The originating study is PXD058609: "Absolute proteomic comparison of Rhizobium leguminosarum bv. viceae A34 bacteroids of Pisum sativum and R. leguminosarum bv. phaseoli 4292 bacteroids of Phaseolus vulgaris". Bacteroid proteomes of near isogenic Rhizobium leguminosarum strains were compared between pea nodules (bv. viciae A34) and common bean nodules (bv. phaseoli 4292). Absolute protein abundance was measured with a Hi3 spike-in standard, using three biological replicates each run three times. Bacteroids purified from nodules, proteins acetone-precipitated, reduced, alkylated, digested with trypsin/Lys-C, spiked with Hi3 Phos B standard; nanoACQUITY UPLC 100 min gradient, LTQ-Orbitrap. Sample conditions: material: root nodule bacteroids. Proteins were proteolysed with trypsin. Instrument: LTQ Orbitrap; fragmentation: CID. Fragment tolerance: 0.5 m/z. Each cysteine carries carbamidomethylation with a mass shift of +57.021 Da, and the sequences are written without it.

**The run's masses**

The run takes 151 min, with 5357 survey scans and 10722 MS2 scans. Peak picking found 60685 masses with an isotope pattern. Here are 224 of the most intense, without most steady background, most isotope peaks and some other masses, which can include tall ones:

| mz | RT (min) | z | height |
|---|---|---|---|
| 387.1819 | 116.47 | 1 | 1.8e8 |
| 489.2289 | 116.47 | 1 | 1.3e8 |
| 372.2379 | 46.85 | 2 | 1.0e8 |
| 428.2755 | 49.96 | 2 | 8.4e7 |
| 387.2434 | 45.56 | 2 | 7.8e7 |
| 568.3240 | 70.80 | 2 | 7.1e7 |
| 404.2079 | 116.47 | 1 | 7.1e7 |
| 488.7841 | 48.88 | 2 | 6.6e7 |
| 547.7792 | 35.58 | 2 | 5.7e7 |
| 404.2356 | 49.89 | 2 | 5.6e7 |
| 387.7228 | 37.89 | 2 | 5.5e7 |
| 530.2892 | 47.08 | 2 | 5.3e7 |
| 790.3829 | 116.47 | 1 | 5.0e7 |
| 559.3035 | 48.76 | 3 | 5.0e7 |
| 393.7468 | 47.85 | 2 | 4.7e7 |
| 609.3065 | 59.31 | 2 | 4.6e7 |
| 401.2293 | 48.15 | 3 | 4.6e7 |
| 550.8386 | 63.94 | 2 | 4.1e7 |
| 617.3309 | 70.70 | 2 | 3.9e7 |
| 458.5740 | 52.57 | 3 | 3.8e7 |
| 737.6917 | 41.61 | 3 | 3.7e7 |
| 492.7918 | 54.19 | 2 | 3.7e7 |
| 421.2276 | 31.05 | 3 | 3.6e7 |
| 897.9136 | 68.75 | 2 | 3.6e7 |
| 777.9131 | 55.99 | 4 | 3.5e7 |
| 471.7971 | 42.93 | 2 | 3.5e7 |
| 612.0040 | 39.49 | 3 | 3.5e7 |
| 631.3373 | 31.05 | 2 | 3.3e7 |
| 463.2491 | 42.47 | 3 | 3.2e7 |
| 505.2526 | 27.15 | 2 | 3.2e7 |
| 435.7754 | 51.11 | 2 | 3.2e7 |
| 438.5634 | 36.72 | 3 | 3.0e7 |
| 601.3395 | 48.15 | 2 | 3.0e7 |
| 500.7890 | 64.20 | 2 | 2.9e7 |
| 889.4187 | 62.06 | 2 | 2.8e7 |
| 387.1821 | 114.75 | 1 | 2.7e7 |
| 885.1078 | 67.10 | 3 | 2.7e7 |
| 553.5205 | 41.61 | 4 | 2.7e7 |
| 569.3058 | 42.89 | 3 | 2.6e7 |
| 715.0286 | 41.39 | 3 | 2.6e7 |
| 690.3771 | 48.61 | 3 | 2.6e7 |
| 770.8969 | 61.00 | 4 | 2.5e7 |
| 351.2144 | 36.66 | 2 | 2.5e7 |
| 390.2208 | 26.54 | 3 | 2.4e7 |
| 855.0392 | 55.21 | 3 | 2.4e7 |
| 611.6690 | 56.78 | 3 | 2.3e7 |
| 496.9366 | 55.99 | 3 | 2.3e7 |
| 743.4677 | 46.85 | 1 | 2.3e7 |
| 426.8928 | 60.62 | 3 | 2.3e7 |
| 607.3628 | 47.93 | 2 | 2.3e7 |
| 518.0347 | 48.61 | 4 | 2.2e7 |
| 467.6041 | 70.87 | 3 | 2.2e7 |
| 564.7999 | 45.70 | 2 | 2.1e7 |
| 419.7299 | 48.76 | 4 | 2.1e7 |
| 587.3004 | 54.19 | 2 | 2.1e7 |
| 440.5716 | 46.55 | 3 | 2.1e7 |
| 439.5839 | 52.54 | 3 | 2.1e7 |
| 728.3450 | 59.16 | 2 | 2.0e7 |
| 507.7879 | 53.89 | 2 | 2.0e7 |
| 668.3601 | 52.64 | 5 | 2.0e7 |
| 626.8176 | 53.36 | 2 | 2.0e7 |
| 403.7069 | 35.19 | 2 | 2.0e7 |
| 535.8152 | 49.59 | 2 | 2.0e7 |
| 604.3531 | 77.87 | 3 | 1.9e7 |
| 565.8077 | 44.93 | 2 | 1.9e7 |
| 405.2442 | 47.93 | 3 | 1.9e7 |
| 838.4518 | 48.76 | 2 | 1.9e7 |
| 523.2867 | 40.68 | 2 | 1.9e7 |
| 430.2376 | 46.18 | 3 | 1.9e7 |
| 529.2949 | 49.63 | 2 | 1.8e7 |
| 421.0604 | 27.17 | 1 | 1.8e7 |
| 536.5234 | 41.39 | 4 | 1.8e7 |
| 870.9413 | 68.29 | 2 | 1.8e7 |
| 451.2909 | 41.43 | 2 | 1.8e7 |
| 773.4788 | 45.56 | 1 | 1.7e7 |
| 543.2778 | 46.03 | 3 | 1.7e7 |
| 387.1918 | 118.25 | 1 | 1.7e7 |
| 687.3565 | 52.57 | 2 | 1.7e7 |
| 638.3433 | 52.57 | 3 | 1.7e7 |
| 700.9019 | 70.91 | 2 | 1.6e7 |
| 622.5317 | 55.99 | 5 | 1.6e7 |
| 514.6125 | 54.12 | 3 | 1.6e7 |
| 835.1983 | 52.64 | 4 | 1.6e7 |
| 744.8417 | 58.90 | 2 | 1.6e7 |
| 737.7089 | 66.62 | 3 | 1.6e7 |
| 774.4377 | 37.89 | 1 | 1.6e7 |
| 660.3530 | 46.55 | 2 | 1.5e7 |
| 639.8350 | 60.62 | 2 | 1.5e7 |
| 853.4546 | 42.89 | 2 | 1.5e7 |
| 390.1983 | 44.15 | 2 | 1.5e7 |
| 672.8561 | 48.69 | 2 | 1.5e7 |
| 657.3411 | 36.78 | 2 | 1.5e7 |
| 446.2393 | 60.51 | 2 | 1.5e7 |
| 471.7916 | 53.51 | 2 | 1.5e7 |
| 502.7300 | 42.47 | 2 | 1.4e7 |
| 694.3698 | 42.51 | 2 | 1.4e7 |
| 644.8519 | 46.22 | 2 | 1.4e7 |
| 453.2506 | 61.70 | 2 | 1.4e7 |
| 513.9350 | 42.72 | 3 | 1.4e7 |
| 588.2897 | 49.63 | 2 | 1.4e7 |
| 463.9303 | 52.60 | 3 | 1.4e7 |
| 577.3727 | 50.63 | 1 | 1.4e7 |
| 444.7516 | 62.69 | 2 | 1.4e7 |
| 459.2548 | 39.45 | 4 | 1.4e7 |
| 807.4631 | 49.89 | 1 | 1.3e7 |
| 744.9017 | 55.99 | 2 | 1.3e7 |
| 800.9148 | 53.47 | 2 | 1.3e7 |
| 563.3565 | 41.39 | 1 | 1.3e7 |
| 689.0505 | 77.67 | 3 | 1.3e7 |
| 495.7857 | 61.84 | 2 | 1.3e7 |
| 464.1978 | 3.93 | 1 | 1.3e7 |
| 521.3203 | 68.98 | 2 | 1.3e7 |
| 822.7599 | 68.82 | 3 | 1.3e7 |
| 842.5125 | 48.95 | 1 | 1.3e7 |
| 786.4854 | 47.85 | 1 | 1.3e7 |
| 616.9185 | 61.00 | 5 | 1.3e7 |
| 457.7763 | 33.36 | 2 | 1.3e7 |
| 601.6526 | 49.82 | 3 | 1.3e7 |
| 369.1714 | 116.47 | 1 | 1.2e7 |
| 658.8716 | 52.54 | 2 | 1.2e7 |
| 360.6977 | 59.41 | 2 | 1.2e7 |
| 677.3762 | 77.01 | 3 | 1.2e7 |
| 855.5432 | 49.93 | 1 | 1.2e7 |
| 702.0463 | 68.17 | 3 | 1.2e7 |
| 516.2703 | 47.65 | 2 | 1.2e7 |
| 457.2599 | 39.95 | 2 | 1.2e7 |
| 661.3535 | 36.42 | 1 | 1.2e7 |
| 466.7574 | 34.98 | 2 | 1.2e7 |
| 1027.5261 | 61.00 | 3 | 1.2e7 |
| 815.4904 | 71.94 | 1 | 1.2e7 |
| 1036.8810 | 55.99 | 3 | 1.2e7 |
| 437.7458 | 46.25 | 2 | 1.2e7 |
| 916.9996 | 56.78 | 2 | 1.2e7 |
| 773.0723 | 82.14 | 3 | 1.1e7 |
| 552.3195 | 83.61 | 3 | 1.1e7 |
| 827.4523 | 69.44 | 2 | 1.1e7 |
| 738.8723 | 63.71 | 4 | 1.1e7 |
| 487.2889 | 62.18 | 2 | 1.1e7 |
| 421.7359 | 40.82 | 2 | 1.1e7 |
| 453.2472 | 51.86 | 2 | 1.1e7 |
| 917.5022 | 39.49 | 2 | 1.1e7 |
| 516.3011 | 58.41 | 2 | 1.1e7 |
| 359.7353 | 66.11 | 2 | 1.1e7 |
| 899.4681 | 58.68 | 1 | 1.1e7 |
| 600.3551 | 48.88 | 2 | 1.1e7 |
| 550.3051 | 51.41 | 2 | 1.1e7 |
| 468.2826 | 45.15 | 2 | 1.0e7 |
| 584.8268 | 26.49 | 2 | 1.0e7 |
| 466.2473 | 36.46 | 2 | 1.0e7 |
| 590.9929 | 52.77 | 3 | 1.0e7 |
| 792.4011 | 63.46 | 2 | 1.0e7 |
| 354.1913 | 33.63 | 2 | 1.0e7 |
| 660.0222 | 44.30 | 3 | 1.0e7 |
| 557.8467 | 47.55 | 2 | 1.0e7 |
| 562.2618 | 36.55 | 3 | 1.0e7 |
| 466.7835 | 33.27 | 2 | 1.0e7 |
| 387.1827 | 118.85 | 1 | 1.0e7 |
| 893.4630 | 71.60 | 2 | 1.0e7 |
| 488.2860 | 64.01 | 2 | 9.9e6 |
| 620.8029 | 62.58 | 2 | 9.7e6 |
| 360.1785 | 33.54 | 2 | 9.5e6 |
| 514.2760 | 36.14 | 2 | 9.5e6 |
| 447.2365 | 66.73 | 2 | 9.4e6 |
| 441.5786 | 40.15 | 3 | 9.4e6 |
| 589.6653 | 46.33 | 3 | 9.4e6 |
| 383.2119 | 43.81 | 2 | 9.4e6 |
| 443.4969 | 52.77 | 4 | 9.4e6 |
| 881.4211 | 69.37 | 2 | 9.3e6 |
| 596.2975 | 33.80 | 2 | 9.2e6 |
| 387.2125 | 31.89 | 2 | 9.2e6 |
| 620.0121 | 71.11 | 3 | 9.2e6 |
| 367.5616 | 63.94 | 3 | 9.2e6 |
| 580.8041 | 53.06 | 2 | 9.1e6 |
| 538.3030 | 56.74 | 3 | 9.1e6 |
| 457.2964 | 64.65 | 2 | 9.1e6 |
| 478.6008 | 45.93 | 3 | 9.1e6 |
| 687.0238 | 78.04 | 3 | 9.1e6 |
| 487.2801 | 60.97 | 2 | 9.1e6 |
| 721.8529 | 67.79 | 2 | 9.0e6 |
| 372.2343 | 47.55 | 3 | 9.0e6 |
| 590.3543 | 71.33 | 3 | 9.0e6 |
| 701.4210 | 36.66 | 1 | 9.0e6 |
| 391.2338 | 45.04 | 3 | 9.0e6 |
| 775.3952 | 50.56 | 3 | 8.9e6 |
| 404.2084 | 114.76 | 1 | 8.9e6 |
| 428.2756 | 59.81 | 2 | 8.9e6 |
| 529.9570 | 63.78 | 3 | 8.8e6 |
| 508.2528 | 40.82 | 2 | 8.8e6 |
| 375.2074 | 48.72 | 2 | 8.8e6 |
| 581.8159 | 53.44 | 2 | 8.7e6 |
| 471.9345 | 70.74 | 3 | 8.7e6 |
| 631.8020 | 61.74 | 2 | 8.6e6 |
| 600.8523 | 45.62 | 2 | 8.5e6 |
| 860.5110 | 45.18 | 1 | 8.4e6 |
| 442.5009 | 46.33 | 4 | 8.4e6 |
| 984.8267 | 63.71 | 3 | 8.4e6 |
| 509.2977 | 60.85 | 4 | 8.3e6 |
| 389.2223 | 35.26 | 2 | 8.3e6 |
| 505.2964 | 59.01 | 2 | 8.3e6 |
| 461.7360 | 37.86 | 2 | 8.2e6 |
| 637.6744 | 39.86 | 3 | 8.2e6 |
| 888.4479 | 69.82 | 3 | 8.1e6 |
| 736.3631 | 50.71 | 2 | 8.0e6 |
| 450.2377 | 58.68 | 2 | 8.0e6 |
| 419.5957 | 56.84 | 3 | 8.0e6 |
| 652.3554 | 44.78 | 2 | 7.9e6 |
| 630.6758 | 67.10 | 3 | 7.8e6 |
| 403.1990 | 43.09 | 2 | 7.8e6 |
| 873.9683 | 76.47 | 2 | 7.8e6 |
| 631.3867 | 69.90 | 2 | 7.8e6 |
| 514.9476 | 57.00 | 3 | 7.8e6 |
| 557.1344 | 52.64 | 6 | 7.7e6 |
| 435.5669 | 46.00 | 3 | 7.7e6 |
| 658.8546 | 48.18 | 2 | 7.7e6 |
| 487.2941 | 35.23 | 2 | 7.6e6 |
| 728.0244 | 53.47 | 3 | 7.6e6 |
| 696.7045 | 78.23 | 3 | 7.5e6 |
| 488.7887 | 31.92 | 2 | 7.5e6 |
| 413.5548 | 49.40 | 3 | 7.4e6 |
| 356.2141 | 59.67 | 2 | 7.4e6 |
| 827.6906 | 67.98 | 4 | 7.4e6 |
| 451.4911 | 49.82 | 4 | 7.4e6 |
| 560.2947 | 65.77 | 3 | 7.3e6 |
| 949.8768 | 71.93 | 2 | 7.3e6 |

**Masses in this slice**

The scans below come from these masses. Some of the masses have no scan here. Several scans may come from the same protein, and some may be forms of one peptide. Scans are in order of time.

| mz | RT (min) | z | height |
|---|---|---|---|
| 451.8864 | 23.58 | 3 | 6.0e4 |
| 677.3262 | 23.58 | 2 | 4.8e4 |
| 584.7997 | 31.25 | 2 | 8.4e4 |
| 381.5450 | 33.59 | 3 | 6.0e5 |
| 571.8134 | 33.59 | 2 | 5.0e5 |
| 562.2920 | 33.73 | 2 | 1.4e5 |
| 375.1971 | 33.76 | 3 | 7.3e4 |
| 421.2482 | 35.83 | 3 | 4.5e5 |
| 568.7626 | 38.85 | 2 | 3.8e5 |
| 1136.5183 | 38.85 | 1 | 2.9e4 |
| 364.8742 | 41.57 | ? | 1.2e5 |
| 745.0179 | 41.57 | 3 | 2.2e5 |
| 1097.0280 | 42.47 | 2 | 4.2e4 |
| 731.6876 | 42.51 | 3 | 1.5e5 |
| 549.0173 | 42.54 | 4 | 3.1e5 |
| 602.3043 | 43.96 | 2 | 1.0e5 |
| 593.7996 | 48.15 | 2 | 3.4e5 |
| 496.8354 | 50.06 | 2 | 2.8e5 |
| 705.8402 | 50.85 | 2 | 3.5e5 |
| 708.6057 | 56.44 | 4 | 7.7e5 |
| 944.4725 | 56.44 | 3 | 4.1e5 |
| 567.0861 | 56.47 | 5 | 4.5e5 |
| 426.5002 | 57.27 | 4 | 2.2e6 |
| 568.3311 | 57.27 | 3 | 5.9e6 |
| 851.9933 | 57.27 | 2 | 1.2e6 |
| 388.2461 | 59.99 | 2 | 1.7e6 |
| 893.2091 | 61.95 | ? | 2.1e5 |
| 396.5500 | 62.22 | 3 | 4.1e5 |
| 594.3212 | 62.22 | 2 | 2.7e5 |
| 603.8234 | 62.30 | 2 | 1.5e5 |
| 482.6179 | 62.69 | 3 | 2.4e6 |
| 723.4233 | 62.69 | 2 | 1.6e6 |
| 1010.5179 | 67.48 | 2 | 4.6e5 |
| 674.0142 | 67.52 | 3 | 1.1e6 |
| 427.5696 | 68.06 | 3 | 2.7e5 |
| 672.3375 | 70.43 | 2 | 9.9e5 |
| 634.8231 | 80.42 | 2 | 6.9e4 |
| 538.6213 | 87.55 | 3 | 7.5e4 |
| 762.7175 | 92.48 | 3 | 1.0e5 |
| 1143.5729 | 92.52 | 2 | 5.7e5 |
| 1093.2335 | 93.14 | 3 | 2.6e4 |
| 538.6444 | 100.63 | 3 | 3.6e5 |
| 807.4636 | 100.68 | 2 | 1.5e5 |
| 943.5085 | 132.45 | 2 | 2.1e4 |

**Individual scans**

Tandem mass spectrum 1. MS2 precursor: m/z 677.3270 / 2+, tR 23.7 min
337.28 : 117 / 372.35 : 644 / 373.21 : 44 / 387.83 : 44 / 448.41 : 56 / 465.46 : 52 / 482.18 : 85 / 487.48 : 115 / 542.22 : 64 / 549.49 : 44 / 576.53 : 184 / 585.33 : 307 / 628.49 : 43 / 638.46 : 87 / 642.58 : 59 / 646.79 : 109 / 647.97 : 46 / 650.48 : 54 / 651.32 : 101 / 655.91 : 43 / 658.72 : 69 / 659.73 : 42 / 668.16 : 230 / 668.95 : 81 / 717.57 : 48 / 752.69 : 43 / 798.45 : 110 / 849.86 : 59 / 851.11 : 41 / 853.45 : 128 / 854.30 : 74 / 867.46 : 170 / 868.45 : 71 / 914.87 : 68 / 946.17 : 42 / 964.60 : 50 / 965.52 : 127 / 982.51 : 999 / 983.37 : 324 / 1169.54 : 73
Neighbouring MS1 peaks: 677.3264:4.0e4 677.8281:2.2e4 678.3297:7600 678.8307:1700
Putative peptide: ALSTQHNDDPQK, probability 99%
Assignments: 372.35 y3 | 487.48 y4 | 576.53 y10-H2O++ | 585.33 y10++ | 638.46 b6 | 668.16 precursor-H2O++ | 752.69 b7 | 853.45 y7 | 854.30 y7 M+1 | 867.46 b8 | 868.45 b8 M+1 | 965.52 b9-NH3 | 982.51 b9 | 983.37 b9 M+1 | 1169.54 y10

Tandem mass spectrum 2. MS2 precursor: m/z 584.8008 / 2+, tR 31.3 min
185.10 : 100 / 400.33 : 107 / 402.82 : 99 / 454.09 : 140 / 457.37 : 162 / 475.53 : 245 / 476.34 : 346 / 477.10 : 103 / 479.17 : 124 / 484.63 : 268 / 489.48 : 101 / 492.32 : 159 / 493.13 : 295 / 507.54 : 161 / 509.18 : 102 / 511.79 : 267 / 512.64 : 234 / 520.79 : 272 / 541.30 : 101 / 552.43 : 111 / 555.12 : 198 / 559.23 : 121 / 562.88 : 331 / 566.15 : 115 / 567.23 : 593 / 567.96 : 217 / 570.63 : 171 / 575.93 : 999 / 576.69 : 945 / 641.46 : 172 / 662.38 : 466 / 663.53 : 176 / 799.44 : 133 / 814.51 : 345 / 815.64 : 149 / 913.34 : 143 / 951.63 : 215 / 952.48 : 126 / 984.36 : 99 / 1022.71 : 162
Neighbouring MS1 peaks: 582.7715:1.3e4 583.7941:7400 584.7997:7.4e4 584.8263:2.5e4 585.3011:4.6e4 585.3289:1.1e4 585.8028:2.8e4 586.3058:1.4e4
Putative peptide: ALANHGLCNAK, probability 95%
Assignments: 185.10 b2 | 400.33 y7++ | 457.37 y8++ | 476.34 b9++ | 489.48 b5-H2O | 492.32 y4 | 493.13 y9++ | 507.54 b5 | 575.93 precursor-H2O++ | 662.38 y6 | 663.53 y6 M+1 | 799.44 y7 | 913.34 y8 | 951.63 b9 | 952.48 b9 M+1 | 984.36 y9 | 1022.71 b10

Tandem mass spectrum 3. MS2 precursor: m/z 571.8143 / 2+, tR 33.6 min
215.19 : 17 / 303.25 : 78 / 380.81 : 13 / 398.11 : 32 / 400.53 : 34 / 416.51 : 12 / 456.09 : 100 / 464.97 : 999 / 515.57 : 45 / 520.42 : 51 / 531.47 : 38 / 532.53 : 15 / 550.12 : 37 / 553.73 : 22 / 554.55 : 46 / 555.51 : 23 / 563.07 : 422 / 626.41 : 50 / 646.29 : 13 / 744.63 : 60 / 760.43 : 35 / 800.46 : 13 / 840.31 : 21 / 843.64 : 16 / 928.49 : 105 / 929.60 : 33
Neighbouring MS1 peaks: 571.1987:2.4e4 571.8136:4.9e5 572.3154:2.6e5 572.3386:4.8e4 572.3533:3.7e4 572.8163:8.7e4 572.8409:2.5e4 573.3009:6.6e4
Putative peptide: LTPANDIDRK, probability 99%
Assignments: 215.19 b2 | 303.25 y2 | 456.09 y8-H2O++ | 464.97 y8++ | 515.57 y9++ | 531.47 y4 | 532.53 y4 M+1 | 563.07 precursor-H2O++ | 760.43 y6 | 840.31 b8 | 928.49 y8 | 929.60 y8 M+1

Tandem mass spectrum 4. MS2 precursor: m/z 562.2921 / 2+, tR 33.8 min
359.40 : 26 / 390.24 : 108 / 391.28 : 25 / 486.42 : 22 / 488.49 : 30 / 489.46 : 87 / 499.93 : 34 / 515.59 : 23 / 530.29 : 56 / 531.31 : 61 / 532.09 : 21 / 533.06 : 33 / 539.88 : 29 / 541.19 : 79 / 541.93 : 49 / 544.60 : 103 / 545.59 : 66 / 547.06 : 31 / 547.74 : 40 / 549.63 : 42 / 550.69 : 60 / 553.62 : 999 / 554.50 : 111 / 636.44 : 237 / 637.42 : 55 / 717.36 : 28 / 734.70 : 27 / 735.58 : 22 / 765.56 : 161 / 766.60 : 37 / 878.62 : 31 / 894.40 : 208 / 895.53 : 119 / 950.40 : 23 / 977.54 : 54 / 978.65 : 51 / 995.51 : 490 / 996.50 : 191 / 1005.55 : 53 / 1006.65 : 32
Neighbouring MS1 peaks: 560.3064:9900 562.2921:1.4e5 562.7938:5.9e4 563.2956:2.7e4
Putative peptide: KTEEFVTNR, probability 99%
Assignments: 390.24 y3 | 391.28 y3 M+1 | 489.46 y4 | 553.62 precursor-H2O++ | 636.44 y5 | 637.42 y5 M+1 | 717.36 b6-NH3 | 765.56 y6 | 766.60 y6 M+1 | 894.40 y7 | 895.53 y7 M+1 | 977.54 y8-H2O | 995.51 y8 | 996.50 y8 M+1

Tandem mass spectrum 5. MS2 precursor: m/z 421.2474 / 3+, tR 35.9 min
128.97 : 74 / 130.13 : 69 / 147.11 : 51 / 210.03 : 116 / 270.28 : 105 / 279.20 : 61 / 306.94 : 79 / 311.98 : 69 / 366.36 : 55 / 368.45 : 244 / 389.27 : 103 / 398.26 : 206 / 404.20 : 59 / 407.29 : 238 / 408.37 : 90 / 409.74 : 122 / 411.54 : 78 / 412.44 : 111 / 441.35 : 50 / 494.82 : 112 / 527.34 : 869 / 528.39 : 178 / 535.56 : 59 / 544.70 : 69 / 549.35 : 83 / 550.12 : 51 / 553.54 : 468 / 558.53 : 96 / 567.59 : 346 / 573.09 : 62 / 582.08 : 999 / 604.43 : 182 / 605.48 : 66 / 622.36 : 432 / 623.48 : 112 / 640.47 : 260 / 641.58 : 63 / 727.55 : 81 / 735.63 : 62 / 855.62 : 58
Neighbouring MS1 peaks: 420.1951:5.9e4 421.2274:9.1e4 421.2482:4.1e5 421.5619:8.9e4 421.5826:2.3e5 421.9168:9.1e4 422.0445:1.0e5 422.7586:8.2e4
Putative peptide: RLQEISKPYK, probability 99%
Assignments: 147.11 y1 | 270.28 b2 | 368.45 y6++ | 389.27 y3-H2O | 398.26 b3 | 407.29 y3 | 408.37 y3 M+1 | 527.34 b4 | 528.39 b4 M+1 | 549.35 b9-H2O++ | 553.54 y9++ | 558.53 b9++ | 604.43 y5-H2O | 605.48 y5-H2O M+1 | 622.36 y5 | 623.48 y5 M+1 | 640.47 b5 | 641.58 b5 M+1 | 727.55 b6 | 735.63 y6 | 855.62 b7

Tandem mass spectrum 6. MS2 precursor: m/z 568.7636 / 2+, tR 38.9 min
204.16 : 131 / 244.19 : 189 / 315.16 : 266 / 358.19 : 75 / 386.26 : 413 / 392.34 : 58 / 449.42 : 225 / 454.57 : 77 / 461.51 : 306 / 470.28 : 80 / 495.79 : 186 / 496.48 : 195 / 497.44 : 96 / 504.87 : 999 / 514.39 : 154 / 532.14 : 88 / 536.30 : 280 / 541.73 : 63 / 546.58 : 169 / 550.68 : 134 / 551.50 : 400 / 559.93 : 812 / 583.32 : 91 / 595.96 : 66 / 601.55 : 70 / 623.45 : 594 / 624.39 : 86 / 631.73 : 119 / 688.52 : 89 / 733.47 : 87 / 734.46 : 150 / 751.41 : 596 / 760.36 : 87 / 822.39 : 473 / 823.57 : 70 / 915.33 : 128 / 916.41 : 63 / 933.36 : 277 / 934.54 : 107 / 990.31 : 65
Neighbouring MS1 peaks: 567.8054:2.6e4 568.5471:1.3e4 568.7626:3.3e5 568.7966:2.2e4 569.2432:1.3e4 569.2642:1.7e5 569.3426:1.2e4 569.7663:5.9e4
Putative peptide: GAWAQSSGGMGK, probability 99%
Assignments: 204.16 y2 | 315.16 b3 | 358.19 a4 | 386.26 b4 | 392.34 y4 | 449.42 y5 | 504.87 y10++ | 514.39 b5 | 536.30 y6 | 559.93 precursor-H2O++ | 583.32 b6-H2O | 623.45 y7 | 624.39 y7 M+1 | 733.47 y8-H2O | 734.46 y8-NH3 | 751.41 y8 | 822.39 y9 | 823.57 y9 M+1 | 933.36 b10 | 934.54 b10 M+1

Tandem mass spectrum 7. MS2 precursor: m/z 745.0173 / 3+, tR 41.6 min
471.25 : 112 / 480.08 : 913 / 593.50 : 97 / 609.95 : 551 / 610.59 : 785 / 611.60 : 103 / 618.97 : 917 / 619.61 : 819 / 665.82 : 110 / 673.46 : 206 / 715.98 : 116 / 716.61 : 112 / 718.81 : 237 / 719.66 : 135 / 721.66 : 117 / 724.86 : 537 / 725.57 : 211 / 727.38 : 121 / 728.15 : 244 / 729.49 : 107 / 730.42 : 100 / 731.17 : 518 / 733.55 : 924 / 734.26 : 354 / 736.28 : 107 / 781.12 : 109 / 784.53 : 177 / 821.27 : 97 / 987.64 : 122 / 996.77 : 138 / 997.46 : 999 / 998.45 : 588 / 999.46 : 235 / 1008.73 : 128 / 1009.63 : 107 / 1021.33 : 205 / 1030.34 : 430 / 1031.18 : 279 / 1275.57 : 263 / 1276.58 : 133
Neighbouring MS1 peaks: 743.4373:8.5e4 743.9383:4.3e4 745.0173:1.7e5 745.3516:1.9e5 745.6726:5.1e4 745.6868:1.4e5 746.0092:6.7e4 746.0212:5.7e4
Putative peptide: unknown

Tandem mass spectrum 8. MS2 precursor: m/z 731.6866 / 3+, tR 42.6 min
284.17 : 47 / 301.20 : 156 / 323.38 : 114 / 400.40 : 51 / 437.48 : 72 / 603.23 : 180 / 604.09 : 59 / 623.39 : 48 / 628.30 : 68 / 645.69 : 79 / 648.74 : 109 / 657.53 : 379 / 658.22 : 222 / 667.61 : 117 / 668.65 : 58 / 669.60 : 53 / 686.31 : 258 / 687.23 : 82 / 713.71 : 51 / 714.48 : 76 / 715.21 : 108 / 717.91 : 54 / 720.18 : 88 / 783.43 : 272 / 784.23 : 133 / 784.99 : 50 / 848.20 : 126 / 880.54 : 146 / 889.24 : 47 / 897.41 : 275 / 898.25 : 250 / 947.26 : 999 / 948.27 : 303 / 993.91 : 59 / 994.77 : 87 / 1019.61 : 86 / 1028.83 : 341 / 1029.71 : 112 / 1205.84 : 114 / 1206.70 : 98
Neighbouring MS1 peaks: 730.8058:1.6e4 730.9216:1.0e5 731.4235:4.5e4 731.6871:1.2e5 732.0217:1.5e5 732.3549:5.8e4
Putative peptide: HYVVEHDNPNDIDRNISR, probability 99%
Assignments: 301.20 b2 | 323.38 y5++ | 400.40 b3 | 437.48 y7++ | 603.23 b10++ | 628.30 b5 | 645.69 y5 | 648.74 y11-H2O++ | 657.53 y11++ | 686.31 y17+++ | 715.21 y12++ | 783.43 y13++ | 848.20 y14++ | 880.54 b7 | 897.41 y15++ | 947.26 y16++ | 994.77 b8 | 1019.61 y17-H2O++ | 1028.83 y17++ | 1205.84 b10 | 1206.70 b10 M+1

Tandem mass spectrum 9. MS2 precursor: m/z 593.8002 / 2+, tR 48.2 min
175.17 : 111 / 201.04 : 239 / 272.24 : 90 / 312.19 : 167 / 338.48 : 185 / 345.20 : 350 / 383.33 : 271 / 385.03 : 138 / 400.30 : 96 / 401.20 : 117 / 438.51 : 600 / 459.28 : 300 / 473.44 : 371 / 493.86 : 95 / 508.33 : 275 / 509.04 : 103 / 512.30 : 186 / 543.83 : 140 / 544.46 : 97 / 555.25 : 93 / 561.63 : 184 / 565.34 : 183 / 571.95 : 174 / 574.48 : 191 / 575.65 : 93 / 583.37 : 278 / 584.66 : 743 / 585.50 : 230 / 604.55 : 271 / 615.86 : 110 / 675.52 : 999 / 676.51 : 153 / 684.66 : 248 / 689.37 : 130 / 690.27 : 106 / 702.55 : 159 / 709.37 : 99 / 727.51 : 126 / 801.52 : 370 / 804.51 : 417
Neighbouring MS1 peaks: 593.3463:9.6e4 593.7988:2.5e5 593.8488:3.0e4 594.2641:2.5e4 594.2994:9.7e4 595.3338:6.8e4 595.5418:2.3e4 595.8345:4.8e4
Putative peptide: [Gln->pyro-Glu]-QAEAEAMKAVR, probability 99%
Assignments: 175.17 y1 | 312.19 b3 | 338.48 y6++ | 345.20 y3 | 383.33 b4 | 438.51 y8++ | 473.44 y4 | 512.30 b5 | 565.34 b6-H2O | 583.37 b6 | 584.66 precursor-H2O++ | 604.55 y5 | 675.52 y6 | 676.51 y6 M+1 | 804.51 y7

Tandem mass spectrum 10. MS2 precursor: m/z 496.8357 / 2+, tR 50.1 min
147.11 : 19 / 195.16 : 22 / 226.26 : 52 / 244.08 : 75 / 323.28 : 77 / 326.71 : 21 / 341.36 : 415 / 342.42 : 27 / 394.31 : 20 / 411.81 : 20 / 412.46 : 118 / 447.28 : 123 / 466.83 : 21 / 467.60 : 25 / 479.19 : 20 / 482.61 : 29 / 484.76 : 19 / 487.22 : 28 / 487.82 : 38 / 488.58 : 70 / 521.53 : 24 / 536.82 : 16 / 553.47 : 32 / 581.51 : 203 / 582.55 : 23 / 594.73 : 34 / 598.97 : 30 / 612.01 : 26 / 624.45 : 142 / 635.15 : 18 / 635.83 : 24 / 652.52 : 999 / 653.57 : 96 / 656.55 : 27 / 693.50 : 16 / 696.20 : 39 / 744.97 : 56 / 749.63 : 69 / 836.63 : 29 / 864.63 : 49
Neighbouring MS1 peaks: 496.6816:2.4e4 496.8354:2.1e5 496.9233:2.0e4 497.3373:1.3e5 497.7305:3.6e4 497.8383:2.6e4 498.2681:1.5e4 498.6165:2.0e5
Putative peptide: RIVLVAPPK, probability 50% / RIVIVAPPK, probability 50%
Mass alone cannot separate the I and L versions.
Assignments for the leading candidate: 147.11 y1 | 226.26 y2-H2O | 323.28 y3-H2O | 341.36 y3 or a3 | 412.46 y4 | 553.47 a5 | 581.51 b5 | 582.55 b5 M+1 | 624.45 y6 | 652.52 b6 | 653.57 b6 M+1 | 749.63 b7 | 836.63 y8

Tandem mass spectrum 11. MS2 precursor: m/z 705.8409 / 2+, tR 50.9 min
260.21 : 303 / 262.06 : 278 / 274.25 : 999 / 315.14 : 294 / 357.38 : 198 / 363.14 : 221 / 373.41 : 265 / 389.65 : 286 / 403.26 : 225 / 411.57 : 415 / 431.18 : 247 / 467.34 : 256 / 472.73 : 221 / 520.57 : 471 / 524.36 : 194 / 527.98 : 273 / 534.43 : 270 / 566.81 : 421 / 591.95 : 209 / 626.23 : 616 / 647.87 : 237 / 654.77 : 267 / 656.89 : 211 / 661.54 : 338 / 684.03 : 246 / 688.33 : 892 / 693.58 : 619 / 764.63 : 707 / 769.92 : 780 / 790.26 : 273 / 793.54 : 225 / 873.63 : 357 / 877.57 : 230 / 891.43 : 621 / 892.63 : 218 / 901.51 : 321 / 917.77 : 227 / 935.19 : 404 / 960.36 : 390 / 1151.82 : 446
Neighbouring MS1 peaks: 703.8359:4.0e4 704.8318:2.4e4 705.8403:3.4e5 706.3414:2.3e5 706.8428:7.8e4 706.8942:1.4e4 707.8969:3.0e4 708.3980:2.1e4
Putative peptide: unknown

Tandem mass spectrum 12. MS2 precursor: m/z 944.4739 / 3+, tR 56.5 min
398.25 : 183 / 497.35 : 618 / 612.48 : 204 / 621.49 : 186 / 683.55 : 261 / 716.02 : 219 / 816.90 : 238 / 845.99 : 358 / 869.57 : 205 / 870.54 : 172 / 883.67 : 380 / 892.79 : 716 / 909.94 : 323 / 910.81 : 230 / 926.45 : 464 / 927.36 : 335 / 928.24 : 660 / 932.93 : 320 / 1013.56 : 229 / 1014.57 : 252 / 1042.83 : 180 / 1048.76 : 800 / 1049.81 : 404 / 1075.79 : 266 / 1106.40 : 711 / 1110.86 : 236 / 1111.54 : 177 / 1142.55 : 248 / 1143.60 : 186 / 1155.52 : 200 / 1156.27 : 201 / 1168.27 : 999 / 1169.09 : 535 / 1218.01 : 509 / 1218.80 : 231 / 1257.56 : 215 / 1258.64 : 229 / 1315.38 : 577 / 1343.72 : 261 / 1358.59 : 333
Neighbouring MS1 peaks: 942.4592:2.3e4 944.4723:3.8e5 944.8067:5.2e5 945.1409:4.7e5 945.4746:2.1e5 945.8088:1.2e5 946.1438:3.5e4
Putative peptide: ITAVHVKDIAPAGEATDESGWADVGHGK, probability 99%
Assignments: 398.25 y4 | 497.35 y5 | 612.48 y6 | 621.49 b6 | 683.55 y7 | 869.57 y8 | 892.79 y18++ | 909.94 b18++ | 926.45 y9 | 927.36 y9 M+1 | 928.24 y19++ | 1013.56 y10 | 1048.76 b10 | 1049.81 b10 M+1 | 1106.40 y22++ | 1110.86 b22++ | 1142.55 y11 | 1143.60 y11 M+1 | 1155.52 y23++ | 1168.27 b23++ | 1218.01 b24++ | 1257.56 y12 | 1358.59 y13

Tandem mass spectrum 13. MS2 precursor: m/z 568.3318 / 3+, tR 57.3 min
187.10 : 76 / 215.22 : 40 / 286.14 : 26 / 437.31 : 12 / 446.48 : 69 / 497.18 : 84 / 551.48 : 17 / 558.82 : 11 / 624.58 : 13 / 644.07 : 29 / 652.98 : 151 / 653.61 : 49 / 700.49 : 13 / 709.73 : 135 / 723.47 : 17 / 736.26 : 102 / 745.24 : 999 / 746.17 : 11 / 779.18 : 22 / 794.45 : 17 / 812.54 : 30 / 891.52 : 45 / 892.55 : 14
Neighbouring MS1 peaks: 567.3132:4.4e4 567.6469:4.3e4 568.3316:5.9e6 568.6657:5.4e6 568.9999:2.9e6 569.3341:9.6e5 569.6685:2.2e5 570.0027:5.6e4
Putative peptide: TIAIGDKLPAATFKEK, probability 99%
Assignments: 187.10 a2 | 215.22 b2 | 286.14 b3 | 497.18 y14+++ | 644.07 y12-H2O++ | 652.98 y12++ | 709.73 y13++ | 723.47 y6 | 736.26 y14-H2O++ | 745.24 y14++ | 779.18 b15++ | 812.54 b8 | 891.52 y8

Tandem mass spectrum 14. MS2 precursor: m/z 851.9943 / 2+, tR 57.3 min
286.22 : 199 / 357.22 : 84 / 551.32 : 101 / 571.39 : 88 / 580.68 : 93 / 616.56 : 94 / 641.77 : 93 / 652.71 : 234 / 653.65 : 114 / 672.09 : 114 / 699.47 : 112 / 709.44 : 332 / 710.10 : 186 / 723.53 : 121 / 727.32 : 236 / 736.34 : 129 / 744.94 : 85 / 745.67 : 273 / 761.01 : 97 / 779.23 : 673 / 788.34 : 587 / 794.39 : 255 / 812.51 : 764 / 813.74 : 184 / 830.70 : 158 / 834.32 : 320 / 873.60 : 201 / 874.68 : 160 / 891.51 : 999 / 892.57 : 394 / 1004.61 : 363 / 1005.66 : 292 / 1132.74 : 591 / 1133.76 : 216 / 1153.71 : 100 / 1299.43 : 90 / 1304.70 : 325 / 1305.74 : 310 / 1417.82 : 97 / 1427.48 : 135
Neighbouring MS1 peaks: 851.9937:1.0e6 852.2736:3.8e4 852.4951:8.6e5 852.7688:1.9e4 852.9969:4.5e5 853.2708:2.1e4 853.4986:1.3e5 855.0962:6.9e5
The same neutral mass as scan 13, at another charge and at about the same time. Recurring here: scan 13's b3, b8, b15++, y6, y8, y13++ and y14++.
Putative peptide: TIAIGDKLPAATFKEK, probability 99%
Assignments: 286.22 b3 | 551.32 y4 | 571.39 b6 | 699.47 b7 | 709.44 y13++ | 723.53 y6 | 744.94 y14++ | 779.23 b15++ | 794.39 y7 | 812.51 b8 | 873.60 y8-H2O | 891.51 y8 | 892.57 y8 M+1 | 1004.61 y9 | 1005.66 y9 M+1 | 1132.74 y10 | 1133.76 y10 M+1 | 1304.70 y12 | 1305.74 y12 M+1 | 1417.82 y13

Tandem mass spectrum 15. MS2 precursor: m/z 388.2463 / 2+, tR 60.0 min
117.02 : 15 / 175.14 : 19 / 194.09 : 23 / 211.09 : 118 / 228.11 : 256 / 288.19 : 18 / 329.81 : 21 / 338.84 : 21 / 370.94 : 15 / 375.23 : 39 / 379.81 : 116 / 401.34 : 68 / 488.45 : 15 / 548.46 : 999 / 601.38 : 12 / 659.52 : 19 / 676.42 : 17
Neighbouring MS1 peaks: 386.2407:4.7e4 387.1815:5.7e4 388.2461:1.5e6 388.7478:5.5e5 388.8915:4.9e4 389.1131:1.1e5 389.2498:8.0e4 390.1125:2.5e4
Putative peptide: GLGFLLR, probability 40% / GIGFLLR, probability 40%
Mass alone cannot separate the I and L versions.
Assignments for the leading candidate: 175.14 y1 | 211.09 b3-NH3 | 228.11 b3 | 288.19 y2 | 375.23 b4 | 401.34 y3 | 548.46 y4 | 601.38 b6

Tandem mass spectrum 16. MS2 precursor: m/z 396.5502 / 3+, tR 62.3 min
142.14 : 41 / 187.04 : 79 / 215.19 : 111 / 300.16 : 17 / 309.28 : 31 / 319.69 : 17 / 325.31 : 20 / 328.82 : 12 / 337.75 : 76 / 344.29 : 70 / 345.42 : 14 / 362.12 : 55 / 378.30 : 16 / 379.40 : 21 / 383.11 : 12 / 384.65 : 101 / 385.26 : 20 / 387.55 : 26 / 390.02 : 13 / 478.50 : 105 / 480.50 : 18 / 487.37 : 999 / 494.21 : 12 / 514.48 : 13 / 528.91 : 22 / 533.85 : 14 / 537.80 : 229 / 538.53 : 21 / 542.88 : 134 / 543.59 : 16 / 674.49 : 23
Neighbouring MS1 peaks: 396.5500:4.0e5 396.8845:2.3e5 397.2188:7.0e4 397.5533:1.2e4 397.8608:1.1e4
Putative peptide: ITWLGHSAFR, probability 99%
Assignments: 215.19 b2 | 309.28 y5++ | 337.75 y6++ | 478.50 y8-H2O++ | 487.37 y8++ | 528.91 y9-H2O++ | 537.80 y9++ | 674.49 y6

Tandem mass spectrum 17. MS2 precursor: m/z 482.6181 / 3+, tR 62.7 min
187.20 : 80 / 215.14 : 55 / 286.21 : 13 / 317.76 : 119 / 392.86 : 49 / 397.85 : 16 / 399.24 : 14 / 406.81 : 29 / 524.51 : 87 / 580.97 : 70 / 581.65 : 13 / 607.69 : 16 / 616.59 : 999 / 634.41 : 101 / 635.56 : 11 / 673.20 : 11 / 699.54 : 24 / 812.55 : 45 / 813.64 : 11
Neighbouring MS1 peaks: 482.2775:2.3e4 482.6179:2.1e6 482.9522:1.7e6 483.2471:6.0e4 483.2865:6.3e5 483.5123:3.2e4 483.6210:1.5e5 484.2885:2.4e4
Compared with scan 13, the neutral mass is about 257.14 Da lighter. Recurring here: that scan's b2, b3 and b8. Moved by the same mass, divided by the ion's charge: that scan's y8 to 634.41 (y6 here), y12++ to 524.51 (y10++ here), y13++ to 580.97 (y11++ here), y14++ to 616.59 (y12++ here).
Putative peptide: TIAIGDKLPAATFK, probability 90%
Assignments: 187.20 a2 | 215.14 b2 | 286.21 b3 | 317.76 y6++ | 406.81 b8++ | 524.51 y10++ | 580.97 y11++ | 616.59 y12++ | 634.41 y6 | 635.56 y6 M+1 | 699.54 b7 | 812.55 b8 | 813.64 b8 M+1

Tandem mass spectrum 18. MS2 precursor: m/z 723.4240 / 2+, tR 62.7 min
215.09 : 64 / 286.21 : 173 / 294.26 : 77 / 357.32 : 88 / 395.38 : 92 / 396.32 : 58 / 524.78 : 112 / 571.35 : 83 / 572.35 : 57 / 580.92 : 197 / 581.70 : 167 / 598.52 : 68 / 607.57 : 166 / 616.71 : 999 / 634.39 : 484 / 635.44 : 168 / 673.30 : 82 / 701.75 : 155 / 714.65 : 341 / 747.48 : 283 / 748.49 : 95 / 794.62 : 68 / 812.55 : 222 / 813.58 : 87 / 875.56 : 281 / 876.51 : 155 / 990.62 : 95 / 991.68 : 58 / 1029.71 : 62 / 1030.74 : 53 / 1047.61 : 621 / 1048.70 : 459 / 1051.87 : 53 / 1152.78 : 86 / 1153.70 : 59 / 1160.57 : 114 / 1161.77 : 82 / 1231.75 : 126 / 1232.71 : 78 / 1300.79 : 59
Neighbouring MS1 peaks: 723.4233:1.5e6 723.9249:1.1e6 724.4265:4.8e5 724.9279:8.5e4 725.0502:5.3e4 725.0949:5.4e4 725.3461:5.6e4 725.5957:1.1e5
Same neutral mass as scan 17, at another charge and at about the same time. Shared peaks include that scan's b2, b3, b8, y6, y10++, y11++ and y12++.
Putative peptide: TIAIGDKLPAATFK, probability 99%
Assignments: 215.09 b2 | 286.21 b3 | 294.26 y2 | 395.38 y3 | 524.78 y10++ | 571.35 b6 | 580.92 y11++ | 607.57 y12-H2O++ | 616.71 y12++ | 634.39 y6 | 635.44 y6 M+1 | 714.65 precursor-H2O++ | 747.48 y7 | 748.49 y7 M+1 | 794.62 b8-H2O | 812.55 b8 | 813.58 b8 M+1 | 875.56 y8 | 876.51 y8 M+1 | 990.62 y9 | 991.68 y9 M+1 | 1029.71 y10-H2O | 1047.61 y10 | 1048.70 y10 M+1 | 1152.78 b12 | 1153.70 b12 M+1 | 1160.57 y11 | 1231.75 y12 | 1232.71 y12 M+1

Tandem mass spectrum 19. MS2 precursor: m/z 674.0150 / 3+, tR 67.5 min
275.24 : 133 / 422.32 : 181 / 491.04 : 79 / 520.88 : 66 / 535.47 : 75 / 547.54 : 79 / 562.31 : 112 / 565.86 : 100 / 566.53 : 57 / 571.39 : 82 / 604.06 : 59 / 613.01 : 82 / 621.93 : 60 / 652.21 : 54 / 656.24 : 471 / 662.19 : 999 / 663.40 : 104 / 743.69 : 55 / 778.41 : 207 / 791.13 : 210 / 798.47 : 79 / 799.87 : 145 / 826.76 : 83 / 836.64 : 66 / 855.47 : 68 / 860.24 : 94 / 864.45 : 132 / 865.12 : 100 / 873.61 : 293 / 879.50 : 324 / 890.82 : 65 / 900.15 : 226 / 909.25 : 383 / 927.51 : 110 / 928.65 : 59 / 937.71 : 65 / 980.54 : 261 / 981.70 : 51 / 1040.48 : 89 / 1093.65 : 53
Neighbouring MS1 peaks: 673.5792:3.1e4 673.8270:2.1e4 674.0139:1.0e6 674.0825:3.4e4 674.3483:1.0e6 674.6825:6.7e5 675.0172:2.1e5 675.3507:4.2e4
Putative peptide: EKTADGPVEITTDQLFAGK, probability 99%
Assignments: 275.24 y3 | 422.32 y4 | 491.04 y9++ | 520.88 b10++ | 535.47 y5 | 547.54 y10++ | 562.31 b11-H2O++ | 571.39 b11++ | 613.01 b12-H2O++ | 621.93 b12++ | 663.40 y6 | 743.69 b14++ | 778.41 y7 | 791.13 b15-H2O++ | 798.47 b8 | 799.87 b15++ | 864.45 b16-H2O++ | 873.61 b16++ | 879.50 y8 | 900.15 b17-H2O++ | 909.25 b17++ | 927.51 b9 | 980.54 y9 | 981.70 y9 M+1 | 1040.48 b10 | 1093.65 y10

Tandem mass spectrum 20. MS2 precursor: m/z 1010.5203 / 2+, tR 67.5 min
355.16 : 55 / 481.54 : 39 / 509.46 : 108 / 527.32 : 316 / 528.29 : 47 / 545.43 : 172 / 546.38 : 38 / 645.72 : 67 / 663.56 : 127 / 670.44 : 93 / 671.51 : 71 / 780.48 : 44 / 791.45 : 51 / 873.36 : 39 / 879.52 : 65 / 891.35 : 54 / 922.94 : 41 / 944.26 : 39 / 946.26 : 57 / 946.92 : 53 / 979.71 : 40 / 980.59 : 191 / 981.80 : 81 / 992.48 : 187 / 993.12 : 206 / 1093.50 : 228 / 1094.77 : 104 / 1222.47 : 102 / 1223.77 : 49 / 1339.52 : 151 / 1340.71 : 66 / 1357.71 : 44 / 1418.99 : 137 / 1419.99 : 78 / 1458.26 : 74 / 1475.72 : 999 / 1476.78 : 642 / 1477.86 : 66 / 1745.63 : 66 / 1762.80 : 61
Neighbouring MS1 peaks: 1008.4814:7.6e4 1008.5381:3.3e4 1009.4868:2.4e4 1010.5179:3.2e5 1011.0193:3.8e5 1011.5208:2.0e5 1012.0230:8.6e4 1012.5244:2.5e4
Same neutral mass as scan 19, at another charge and at about the same time. Recurring here: scan 19's y6, y8, y9 and y10.
Putative peptide: EKTADGPVEITTDQLFAGK, probability 99%
Assignments: 527.32 b5-H2O | 545.43 b5 | 546.38 b5 M+1 | 663.56 y6 | 670.44 b13-H2O++ | 780.48 b8-H2O | 879.52 y8 | 946.26 y18++ | 980.59 y9 | 1093.50 y10 | 1222.47 y11 | 1339.52 b13-H2O | 1357.71 b13 | 1418.99 y13 | 1419.99 y13 M+1 | 1475.72 y14 | 1476.78 y14 M+1 | 1762.80 y17

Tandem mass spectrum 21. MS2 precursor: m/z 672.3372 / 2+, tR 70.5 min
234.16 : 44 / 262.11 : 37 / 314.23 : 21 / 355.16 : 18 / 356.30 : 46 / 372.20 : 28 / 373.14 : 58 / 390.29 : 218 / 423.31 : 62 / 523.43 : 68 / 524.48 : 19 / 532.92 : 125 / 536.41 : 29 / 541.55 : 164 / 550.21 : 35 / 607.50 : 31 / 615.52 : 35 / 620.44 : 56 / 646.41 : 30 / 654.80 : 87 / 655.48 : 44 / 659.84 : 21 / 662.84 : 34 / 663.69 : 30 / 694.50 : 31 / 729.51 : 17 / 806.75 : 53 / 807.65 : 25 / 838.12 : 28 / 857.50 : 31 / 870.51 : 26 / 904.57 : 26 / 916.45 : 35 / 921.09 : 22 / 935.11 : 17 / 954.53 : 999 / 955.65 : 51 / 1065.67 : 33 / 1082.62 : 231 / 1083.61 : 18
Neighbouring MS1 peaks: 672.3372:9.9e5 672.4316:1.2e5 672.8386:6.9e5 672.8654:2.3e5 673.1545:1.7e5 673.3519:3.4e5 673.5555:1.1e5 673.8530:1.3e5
Putative peptide: NFQPYSAIFEK, probability 99%
Assignments: 234.16 a2 | 262.11 b2 | 372.20 b3-H2O | 373.14 b3-NH3 | 390.29 b3 | 423.31 y3 | 532.92 y9-H2O++ | 536.41 y4 | 541.55 y9++ | 607.50 y5 | 615.52 y10++ | 694.50 y6 | 857.50 y7 | 904.57 b8-NH3 | 954.53 y8 | 955.65 y8 M+1 | 1065.67 y9-NH3 | 1082.62 y9 | 1083.61 y9 M+1

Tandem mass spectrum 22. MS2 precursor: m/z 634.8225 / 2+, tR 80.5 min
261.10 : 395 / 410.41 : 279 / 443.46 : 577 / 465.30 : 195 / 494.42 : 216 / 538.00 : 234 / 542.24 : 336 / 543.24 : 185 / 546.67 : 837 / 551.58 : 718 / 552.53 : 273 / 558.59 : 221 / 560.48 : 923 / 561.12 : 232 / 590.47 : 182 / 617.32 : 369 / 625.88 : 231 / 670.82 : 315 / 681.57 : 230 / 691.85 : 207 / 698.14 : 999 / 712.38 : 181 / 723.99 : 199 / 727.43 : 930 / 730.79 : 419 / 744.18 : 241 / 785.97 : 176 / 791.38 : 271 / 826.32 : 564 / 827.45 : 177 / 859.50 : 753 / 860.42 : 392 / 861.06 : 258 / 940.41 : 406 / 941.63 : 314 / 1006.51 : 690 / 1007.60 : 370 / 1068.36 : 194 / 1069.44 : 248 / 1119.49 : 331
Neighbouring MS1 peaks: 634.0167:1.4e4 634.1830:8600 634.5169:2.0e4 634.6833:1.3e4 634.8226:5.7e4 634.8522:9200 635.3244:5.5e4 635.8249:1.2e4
Putative peptide: not identified

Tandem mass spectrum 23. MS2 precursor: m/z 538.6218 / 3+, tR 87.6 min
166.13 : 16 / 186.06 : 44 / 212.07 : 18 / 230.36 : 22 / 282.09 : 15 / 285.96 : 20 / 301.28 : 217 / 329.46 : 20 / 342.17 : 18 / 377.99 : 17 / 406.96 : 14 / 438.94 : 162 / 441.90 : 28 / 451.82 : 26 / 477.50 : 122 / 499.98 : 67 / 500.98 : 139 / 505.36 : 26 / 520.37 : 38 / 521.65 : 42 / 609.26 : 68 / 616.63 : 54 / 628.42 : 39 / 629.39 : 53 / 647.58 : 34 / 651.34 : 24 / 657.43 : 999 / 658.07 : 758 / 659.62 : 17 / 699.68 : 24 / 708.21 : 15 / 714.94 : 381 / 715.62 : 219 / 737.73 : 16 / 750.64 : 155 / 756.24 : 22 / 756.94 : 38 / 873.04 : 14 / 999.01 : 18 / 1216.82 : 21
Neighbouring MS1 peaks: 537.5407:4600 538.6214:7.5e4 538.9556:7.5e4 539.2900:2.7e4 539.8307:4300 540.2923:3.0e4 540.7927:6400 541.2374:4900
Putative peptide: GGADPFAWIEKLGPR, probability 99%
Assignments: 186.06 b3 | 301.28 b4 | 438.94 y11+++ | 499.98 y8++ | 500.98 y13+++ | 609.26 y10++ | 616.63 b7 | 657.43 y11++ | 699.68 y6 | 714.94 y12++ | 750.64 y13++ | 1216.82 y10

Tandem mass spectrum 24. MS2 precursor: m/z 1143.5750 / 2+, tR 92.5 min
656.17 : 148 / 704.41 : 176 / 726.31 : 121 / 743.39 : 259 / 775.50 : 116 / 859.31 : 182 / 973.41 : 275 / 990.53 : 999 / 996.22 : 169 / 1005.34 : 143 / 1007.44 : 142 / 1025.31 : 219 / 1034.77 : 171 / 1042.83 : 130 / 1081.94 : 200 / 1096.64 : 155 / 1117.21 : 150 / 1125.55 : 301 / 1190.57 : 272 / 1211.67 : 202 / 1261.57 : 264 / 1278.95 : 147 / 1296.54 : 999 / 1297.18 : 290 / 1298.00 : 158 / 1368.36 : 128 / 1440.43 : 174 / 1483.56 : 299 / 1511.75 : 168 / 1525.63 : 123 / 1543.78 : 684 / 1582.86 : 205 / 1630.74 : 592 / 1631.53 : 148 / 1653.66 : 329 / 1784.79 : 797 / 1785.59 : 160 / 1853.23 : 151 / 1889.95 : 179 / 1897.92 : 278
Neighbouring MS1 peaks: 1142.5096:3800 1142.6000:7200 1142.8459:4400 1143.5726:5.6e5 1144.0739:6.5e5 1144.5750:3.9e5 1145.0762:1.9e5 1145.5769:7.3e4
Putative peptide: ALNVEESPGQATVSGAAAMLEQL, probability 99%
Assignments: 656.17 b6 | 704.41 y6 | 726.31 b7-NH3 | 743.39 b7 | 775.50 y7 | 973.41 y10-NH3 | 990.53 y10 | 1007.44 b10-H2O | 1025.31 b10 | 1096.64 b11 | 1190.57 y12 | 1261.57 y13 | 1296.54 b13 | 1440.43 b15 | 1511.75 b16 | 1543.78 y16 | 1582.86 b17 | 1630.74 y17 | 1653.66 b18 | 1784.79 b19 | 1897.92 b20

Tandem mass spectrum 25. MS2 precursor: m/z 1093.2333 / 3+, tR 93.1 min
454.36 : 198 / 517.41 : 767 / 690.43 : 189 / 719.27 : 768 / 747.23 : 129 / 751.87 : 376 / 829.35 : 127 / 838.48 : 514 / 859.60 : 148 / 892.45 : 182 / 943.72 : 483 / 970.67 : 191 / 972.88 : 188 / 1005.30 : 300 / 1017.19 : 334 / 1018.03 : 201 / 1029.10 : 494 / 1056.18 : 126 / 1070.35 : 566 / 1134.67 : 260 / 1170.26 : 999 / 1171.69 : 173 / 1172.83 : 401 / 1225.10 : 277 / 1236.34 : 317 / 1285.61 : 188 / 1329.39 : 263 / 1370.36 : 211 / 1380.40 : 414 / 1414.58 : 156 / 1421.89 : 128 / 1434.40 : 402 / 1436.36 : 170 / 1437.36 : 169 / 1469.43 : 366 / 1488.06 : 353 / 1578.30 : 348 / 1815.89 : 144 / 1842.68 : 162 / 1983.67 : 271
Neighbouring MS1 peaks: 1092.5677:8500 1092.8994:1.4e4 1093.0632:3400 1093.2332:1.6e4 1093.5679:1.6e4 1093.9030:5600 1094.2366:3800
Putative peptide: unidentified

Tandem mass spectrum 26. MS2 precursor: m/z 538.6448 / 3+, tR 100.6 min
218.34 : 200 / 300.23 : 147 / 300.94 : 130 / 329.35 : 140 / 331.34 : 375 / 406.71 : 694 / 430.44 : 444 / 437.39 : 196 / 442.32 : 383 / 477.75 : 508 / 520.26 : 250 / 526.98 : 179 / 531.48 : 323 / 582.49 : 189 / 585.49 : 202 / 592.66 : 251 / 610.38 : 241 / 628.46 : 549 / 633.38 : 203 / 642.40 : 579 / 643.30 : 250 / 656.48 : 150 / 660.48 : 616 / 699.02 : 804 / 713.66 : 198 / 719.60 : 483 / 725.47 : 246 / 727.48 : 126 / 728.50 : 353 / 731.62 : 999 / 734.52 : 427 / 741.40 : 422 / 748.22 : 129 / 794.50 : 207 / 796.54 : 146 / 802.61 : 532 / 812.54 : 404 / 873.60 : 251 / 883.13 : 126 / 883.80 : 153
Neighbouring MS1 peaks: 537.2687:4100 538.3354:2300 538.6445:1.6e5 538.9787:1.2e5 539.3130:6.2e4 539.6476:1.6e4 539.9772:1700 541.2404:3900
Putative peptide: SAAVDLAIAAAETVLAK, probability 99%
Assignments: 218.34 y2 | 329.35 b4 | 331.34 y3 | 406.71 b9++ | 430.44 y4 | 437.39 y9++ | 442.32 b10++ | 477.75 b11++ | 531.48 y5 | 610.38 b7-H2O | 628.46 b7 | 642.40 b14++ | 660.48 y6 | 699.02 b15++ | 725.47 b16-H2O++ | 728.50 y15++ | 731.62 y7 | 734.52 b16++ | 741.40 b8 | 802.61 y8 | 812.54 b9 | 873.60 y9

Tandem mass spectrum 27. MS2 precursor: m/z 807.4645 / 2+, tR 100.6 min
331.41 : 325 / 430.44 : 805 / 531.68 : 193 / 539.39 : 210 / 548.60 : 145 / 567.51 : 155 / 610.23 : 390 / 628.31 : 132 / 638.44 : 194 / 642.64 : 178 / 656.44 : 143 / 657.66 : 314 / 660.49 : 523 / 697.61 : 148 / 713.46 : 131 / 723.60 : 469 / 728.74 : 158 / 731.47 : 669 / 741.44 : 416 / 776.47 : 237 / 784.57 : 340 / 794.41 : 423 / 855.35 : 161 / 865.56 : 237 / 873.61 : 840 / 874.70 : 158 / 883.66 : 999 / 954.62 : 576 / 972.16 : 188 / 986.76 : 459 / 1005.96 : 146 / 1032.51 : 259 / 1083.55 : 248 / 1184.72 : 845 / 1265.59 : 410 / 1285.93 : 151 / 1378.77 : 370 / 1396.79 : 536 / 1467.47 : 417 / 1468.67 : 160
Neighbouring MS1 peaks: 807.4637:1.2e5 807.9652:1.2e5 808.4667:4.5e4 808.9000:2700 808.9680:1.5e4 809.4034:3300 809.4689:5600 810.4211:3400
Same neutral mass as scan 26, at another charge and at about the same time. The peaks in common include scan 26's b8, y3, y4, y5, y6, y7, y9 and y15++.
Putative peptide: SAAVDLAIAAAETVLAK, probability 99%
Assignments: 331.41 y3 | 430.44 y4 | 531.68 y5 | 539.39 b6-H2O | 628.31 b7 | 660.49 y6 | 713.46 y7-H2O or a8 | 728.74 y15++ | 731.47 y7 | 741.44 b8 | 865.56 b10-H2O | 873.61 y9 | 874.70 y9 M+1 | 883.66 b10 | 954.62 b11 | 986.76 y10 | 1083.55 b12 | 1184.72 b13 | 1285.93 y13 | 1378.77 b15-H2O | 1396.79 b15

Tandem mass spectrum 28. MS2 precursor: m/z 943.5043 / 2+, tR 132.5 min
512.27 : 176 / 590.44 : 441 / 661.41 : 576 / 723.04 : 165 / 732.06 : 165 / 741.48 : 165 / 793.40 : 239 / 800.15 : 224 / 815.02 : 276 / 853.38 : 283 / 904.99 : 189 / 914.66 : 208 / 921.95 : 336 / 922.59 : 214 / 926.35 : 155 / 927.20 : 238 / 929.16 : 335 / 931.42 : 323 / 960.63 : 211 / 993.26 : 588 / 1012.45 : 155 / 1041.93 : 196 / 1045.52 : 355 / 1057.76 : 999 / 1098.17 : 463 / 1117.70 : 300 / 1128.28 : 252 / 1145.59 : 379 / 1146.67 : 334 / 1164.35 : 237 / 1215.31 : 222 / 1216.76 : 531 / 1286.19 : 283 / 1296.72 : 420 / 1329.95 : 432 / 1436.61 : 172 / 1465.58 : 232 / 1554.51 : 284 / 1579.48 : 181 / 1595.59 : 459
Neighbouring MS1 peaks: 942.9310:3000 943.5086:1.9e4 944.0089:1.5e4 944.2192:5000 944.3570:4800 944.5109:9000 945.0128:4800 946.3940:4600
Putative peptide: ETGAVVLANADLAAWLGSK, probability 99%
Assignments: 590.44 y5 | 661.41 y6 | 741.48 b8 | 800.15 y16++ | 926.35 b10 | 960.63 y9 | 1145.59 y11 | 1146.67 y11 M+1 | 1216.76 y12 | 1296.72 b14 | 1329.95 y13

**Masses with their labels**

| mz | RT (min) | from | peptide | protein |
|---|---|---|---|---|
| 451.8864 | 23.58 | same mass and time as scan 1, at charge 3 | ALSTQHNDDPQK | 3-oxoacyl-[acyl-carrier-protein] synthase 2 (A0A179B7Z7) |
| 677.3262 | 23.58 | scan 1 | ALSTQHNDDPQK | 3-oxoacyl-[acyl-carrier-protein] synthase 2 (A0A179B7Z7) |
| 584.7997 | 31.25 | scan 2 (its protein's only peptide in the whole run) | ALANHGLCNAK | Uncharacterized protein (A0A7K3VE66) (rests on one peptide) |
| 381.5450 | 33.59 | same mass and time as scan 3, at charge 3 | LTPANDIDRK | Modulator of DNA gyrase family protein (A0A2Z4YJ42) |
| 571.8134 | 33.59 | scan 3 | LTPANDIDRK | Modulator of DNA gyrase family protein (A0A2Z4YJ42) |
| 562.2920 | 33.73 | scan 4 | KTEEFVTNR | atpF |
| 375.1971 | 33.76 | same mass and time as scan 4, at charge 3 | KTEEFVTNR | atpF |
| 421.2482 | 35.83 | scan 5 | RLQEISKPYK | Sugar phosphate isomerase/epimerase (A0A4Q8XZE7) |
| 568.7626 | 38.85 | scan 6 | GAWAQSSGGMGK | Glutathione-dependent peroxiredoxin (A0A2Z4YKJ7) |
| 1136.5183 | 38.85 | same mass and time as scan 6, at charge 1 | GAWAQSSGGMGK | Glutathione-dependent peroxiredoxin (A0A2Z4YKJ7) |
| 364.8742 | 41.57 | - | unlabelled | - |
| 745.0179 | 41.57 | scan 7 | unlabelled | - |
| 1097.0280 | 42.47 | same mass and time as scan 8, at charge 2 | HYVVEHDNPNDIDRNISR | Sugar phosphate isomerase/epimerase (A0A4Q8XZE7) |
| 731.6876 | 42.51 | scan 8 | HYVVEHDNPNDIDRNISR | Sugar phosphate isomerase/epimerase (A0A4Q8XZE7) |
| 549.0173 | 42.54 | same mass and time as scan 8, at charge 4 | HYVVEHDNPNDIDRNISR | Sugar phosphate isomerase/epimerase (A0A4Q8XZE7) |
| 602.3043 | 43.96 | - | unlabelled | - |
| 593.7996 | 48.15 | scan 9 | [Gln->pyro-Glu]-QAEAEAMKAVR | atpF |
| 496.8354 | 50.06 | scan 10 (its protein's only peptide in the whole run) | RIVLVAPPK (I or L uncertain) | Host attachment protein (A0A2K9Z081) (rests on one peptide) |
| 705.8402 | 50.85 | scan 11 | unlabelled | - |
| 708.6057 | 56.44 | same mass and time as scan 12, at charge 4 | ITAVHVKDIAPAGEATDESGWADVGHGK | Sugar phosphate isomerase/epimerase (A0A4Q8XZE7) |
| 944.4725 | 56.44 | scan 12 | ITAVHVKDIAPAGEATDESGWADVGHGK | Sugar phosphate isomerase/epimerase (A0A4Q8XZE7) |
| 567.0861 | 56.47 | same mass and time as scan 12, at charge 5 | ITAVHVKDIAPAGEATDESGWADVGHGK | Sugar phosphate isomerase/epimerase (A0A4Q8XZE7) |
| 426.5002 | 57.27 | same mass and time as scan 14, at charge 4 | TIAIGDKLPAATFKEK | Glutathione-dependent peroxiredoxin (A0A2Z4YKJ7) |
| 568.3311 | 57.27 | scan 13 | TIAIGDKLPAATFKEK | Glutathione-dependent peroxiredoxin (A0A2Z4YKJ7) |
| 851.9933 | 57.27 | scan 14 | TIAIGDKLPAATFKEK | Glutathione-dependent peroxiredoxin (A0A2Z4YKJ7) |
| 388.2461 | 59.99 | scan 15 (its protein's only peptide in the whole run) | GLGFLLR (only a guess) | Protein JASON (A0A9D4Y9R7), if the peptide is right (rests on one peptide) |
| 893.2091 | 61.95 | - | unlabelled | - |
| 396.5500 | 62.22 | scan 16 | ITWLGHSAFR | UPF0173 metal-dependent hydrolase DLJ82_0349 (A0A2Z4YA44) |
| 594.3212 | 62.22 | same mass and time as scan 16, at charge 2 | ITWLGHSAFR | UPF0173 metal-dependent hydrolase DLJ82_0349 (A0A2Z4YA44) |
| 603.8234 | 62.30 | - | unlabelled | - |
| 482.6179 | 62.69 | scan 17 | TIAIGDKLPAATFK | Glutathione-dependent peroxiredoxin (A0A2Z4YKJ7) |
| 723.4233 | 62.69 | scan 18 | TIAIGDKLPAATFK | Glutathione-dependent peroxiredoxin (A0A2Z4YKJ7) |
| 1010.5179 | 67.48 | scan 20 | EKTADGPVEITTDQLFAGK | Glutathione-dependent peroxiredoxin (A0A2Z4YKJ7) |
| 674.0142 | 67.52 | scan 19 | EKTADGPVEITTDQLFAGK | Glutathione-dependent peroxiredoxin (A0A2Z4YKJ7) |
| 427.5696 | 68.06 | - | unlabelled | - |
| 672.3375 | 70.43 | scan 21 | NFQPYSAIFEK | Sugar phosphate isomerase/epimerase (A0A4Q8XZE7) |
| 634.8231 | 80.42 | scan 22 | unlabelled | - |
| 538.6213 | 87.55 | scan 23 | GGADPFAWIEKLGPR | Sugar phosphate isomerase/epimerase (A0A4Q8XZE7) |
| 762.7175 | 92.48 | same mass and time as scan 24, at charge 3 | ALNVEESPGQATVSGAAAMLEQL | Glutathione-dependent peroxiredoxin (A0A2Z4YKJ7) |
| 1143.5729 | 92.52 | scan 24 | ALNVEESPGQATVSGAAAMLEQL | Glutathione-dependent peroxiredoxin (A0A2Z4YKJ7) |
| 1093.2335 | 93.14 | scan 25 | unlabelled | - |
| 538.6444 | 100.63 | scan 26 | SAAVDLAIAAAETVLAK | atpF |
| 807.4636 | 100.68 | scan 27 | SAAVDLAIAAAETVLAK | atpF |
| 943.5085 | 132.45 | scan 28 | ETGAVVLANADLAAWLGSK | UPF0173 metal-dependent hydrolase DLJ82_0349 (A0A2Z4YA44) |

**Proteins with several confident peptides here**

- Scans 4, 9, 26 and 27: 3 peptides of ATP synthase subunit b (atpF, A0A2Z4YJ72). These scans cover residues 95-103 and 113-140 of its 163 residues.
- Scans 5, 8, 12, 21 and 23: 5 peptides of Sugar phosphate isomerase/epimerase (ELI03_11910, A0A4Q8XZE7). These scans cover residues 13-23, 113-122, 169-211 and 228-245 of its 253 residues.
- Scans 6, 13, 14, 17, 18, 19, 20 and 24: 5 peptides of Glutathione-dependent peroxiredoxin (DLJ82_4004, A0A2Z4YKJ7). These scans cover residues 2-34, 84-95 and 139-161 of its 161 residues.
- Scans 16 and 28: 2 peptides of UPF0173 metal-dependent hydrolase DLJ82_0349 (DLJ82_0349, A0A2Z4YA44). These scans cover residues 3-12 and 66-84 of its 234 residues.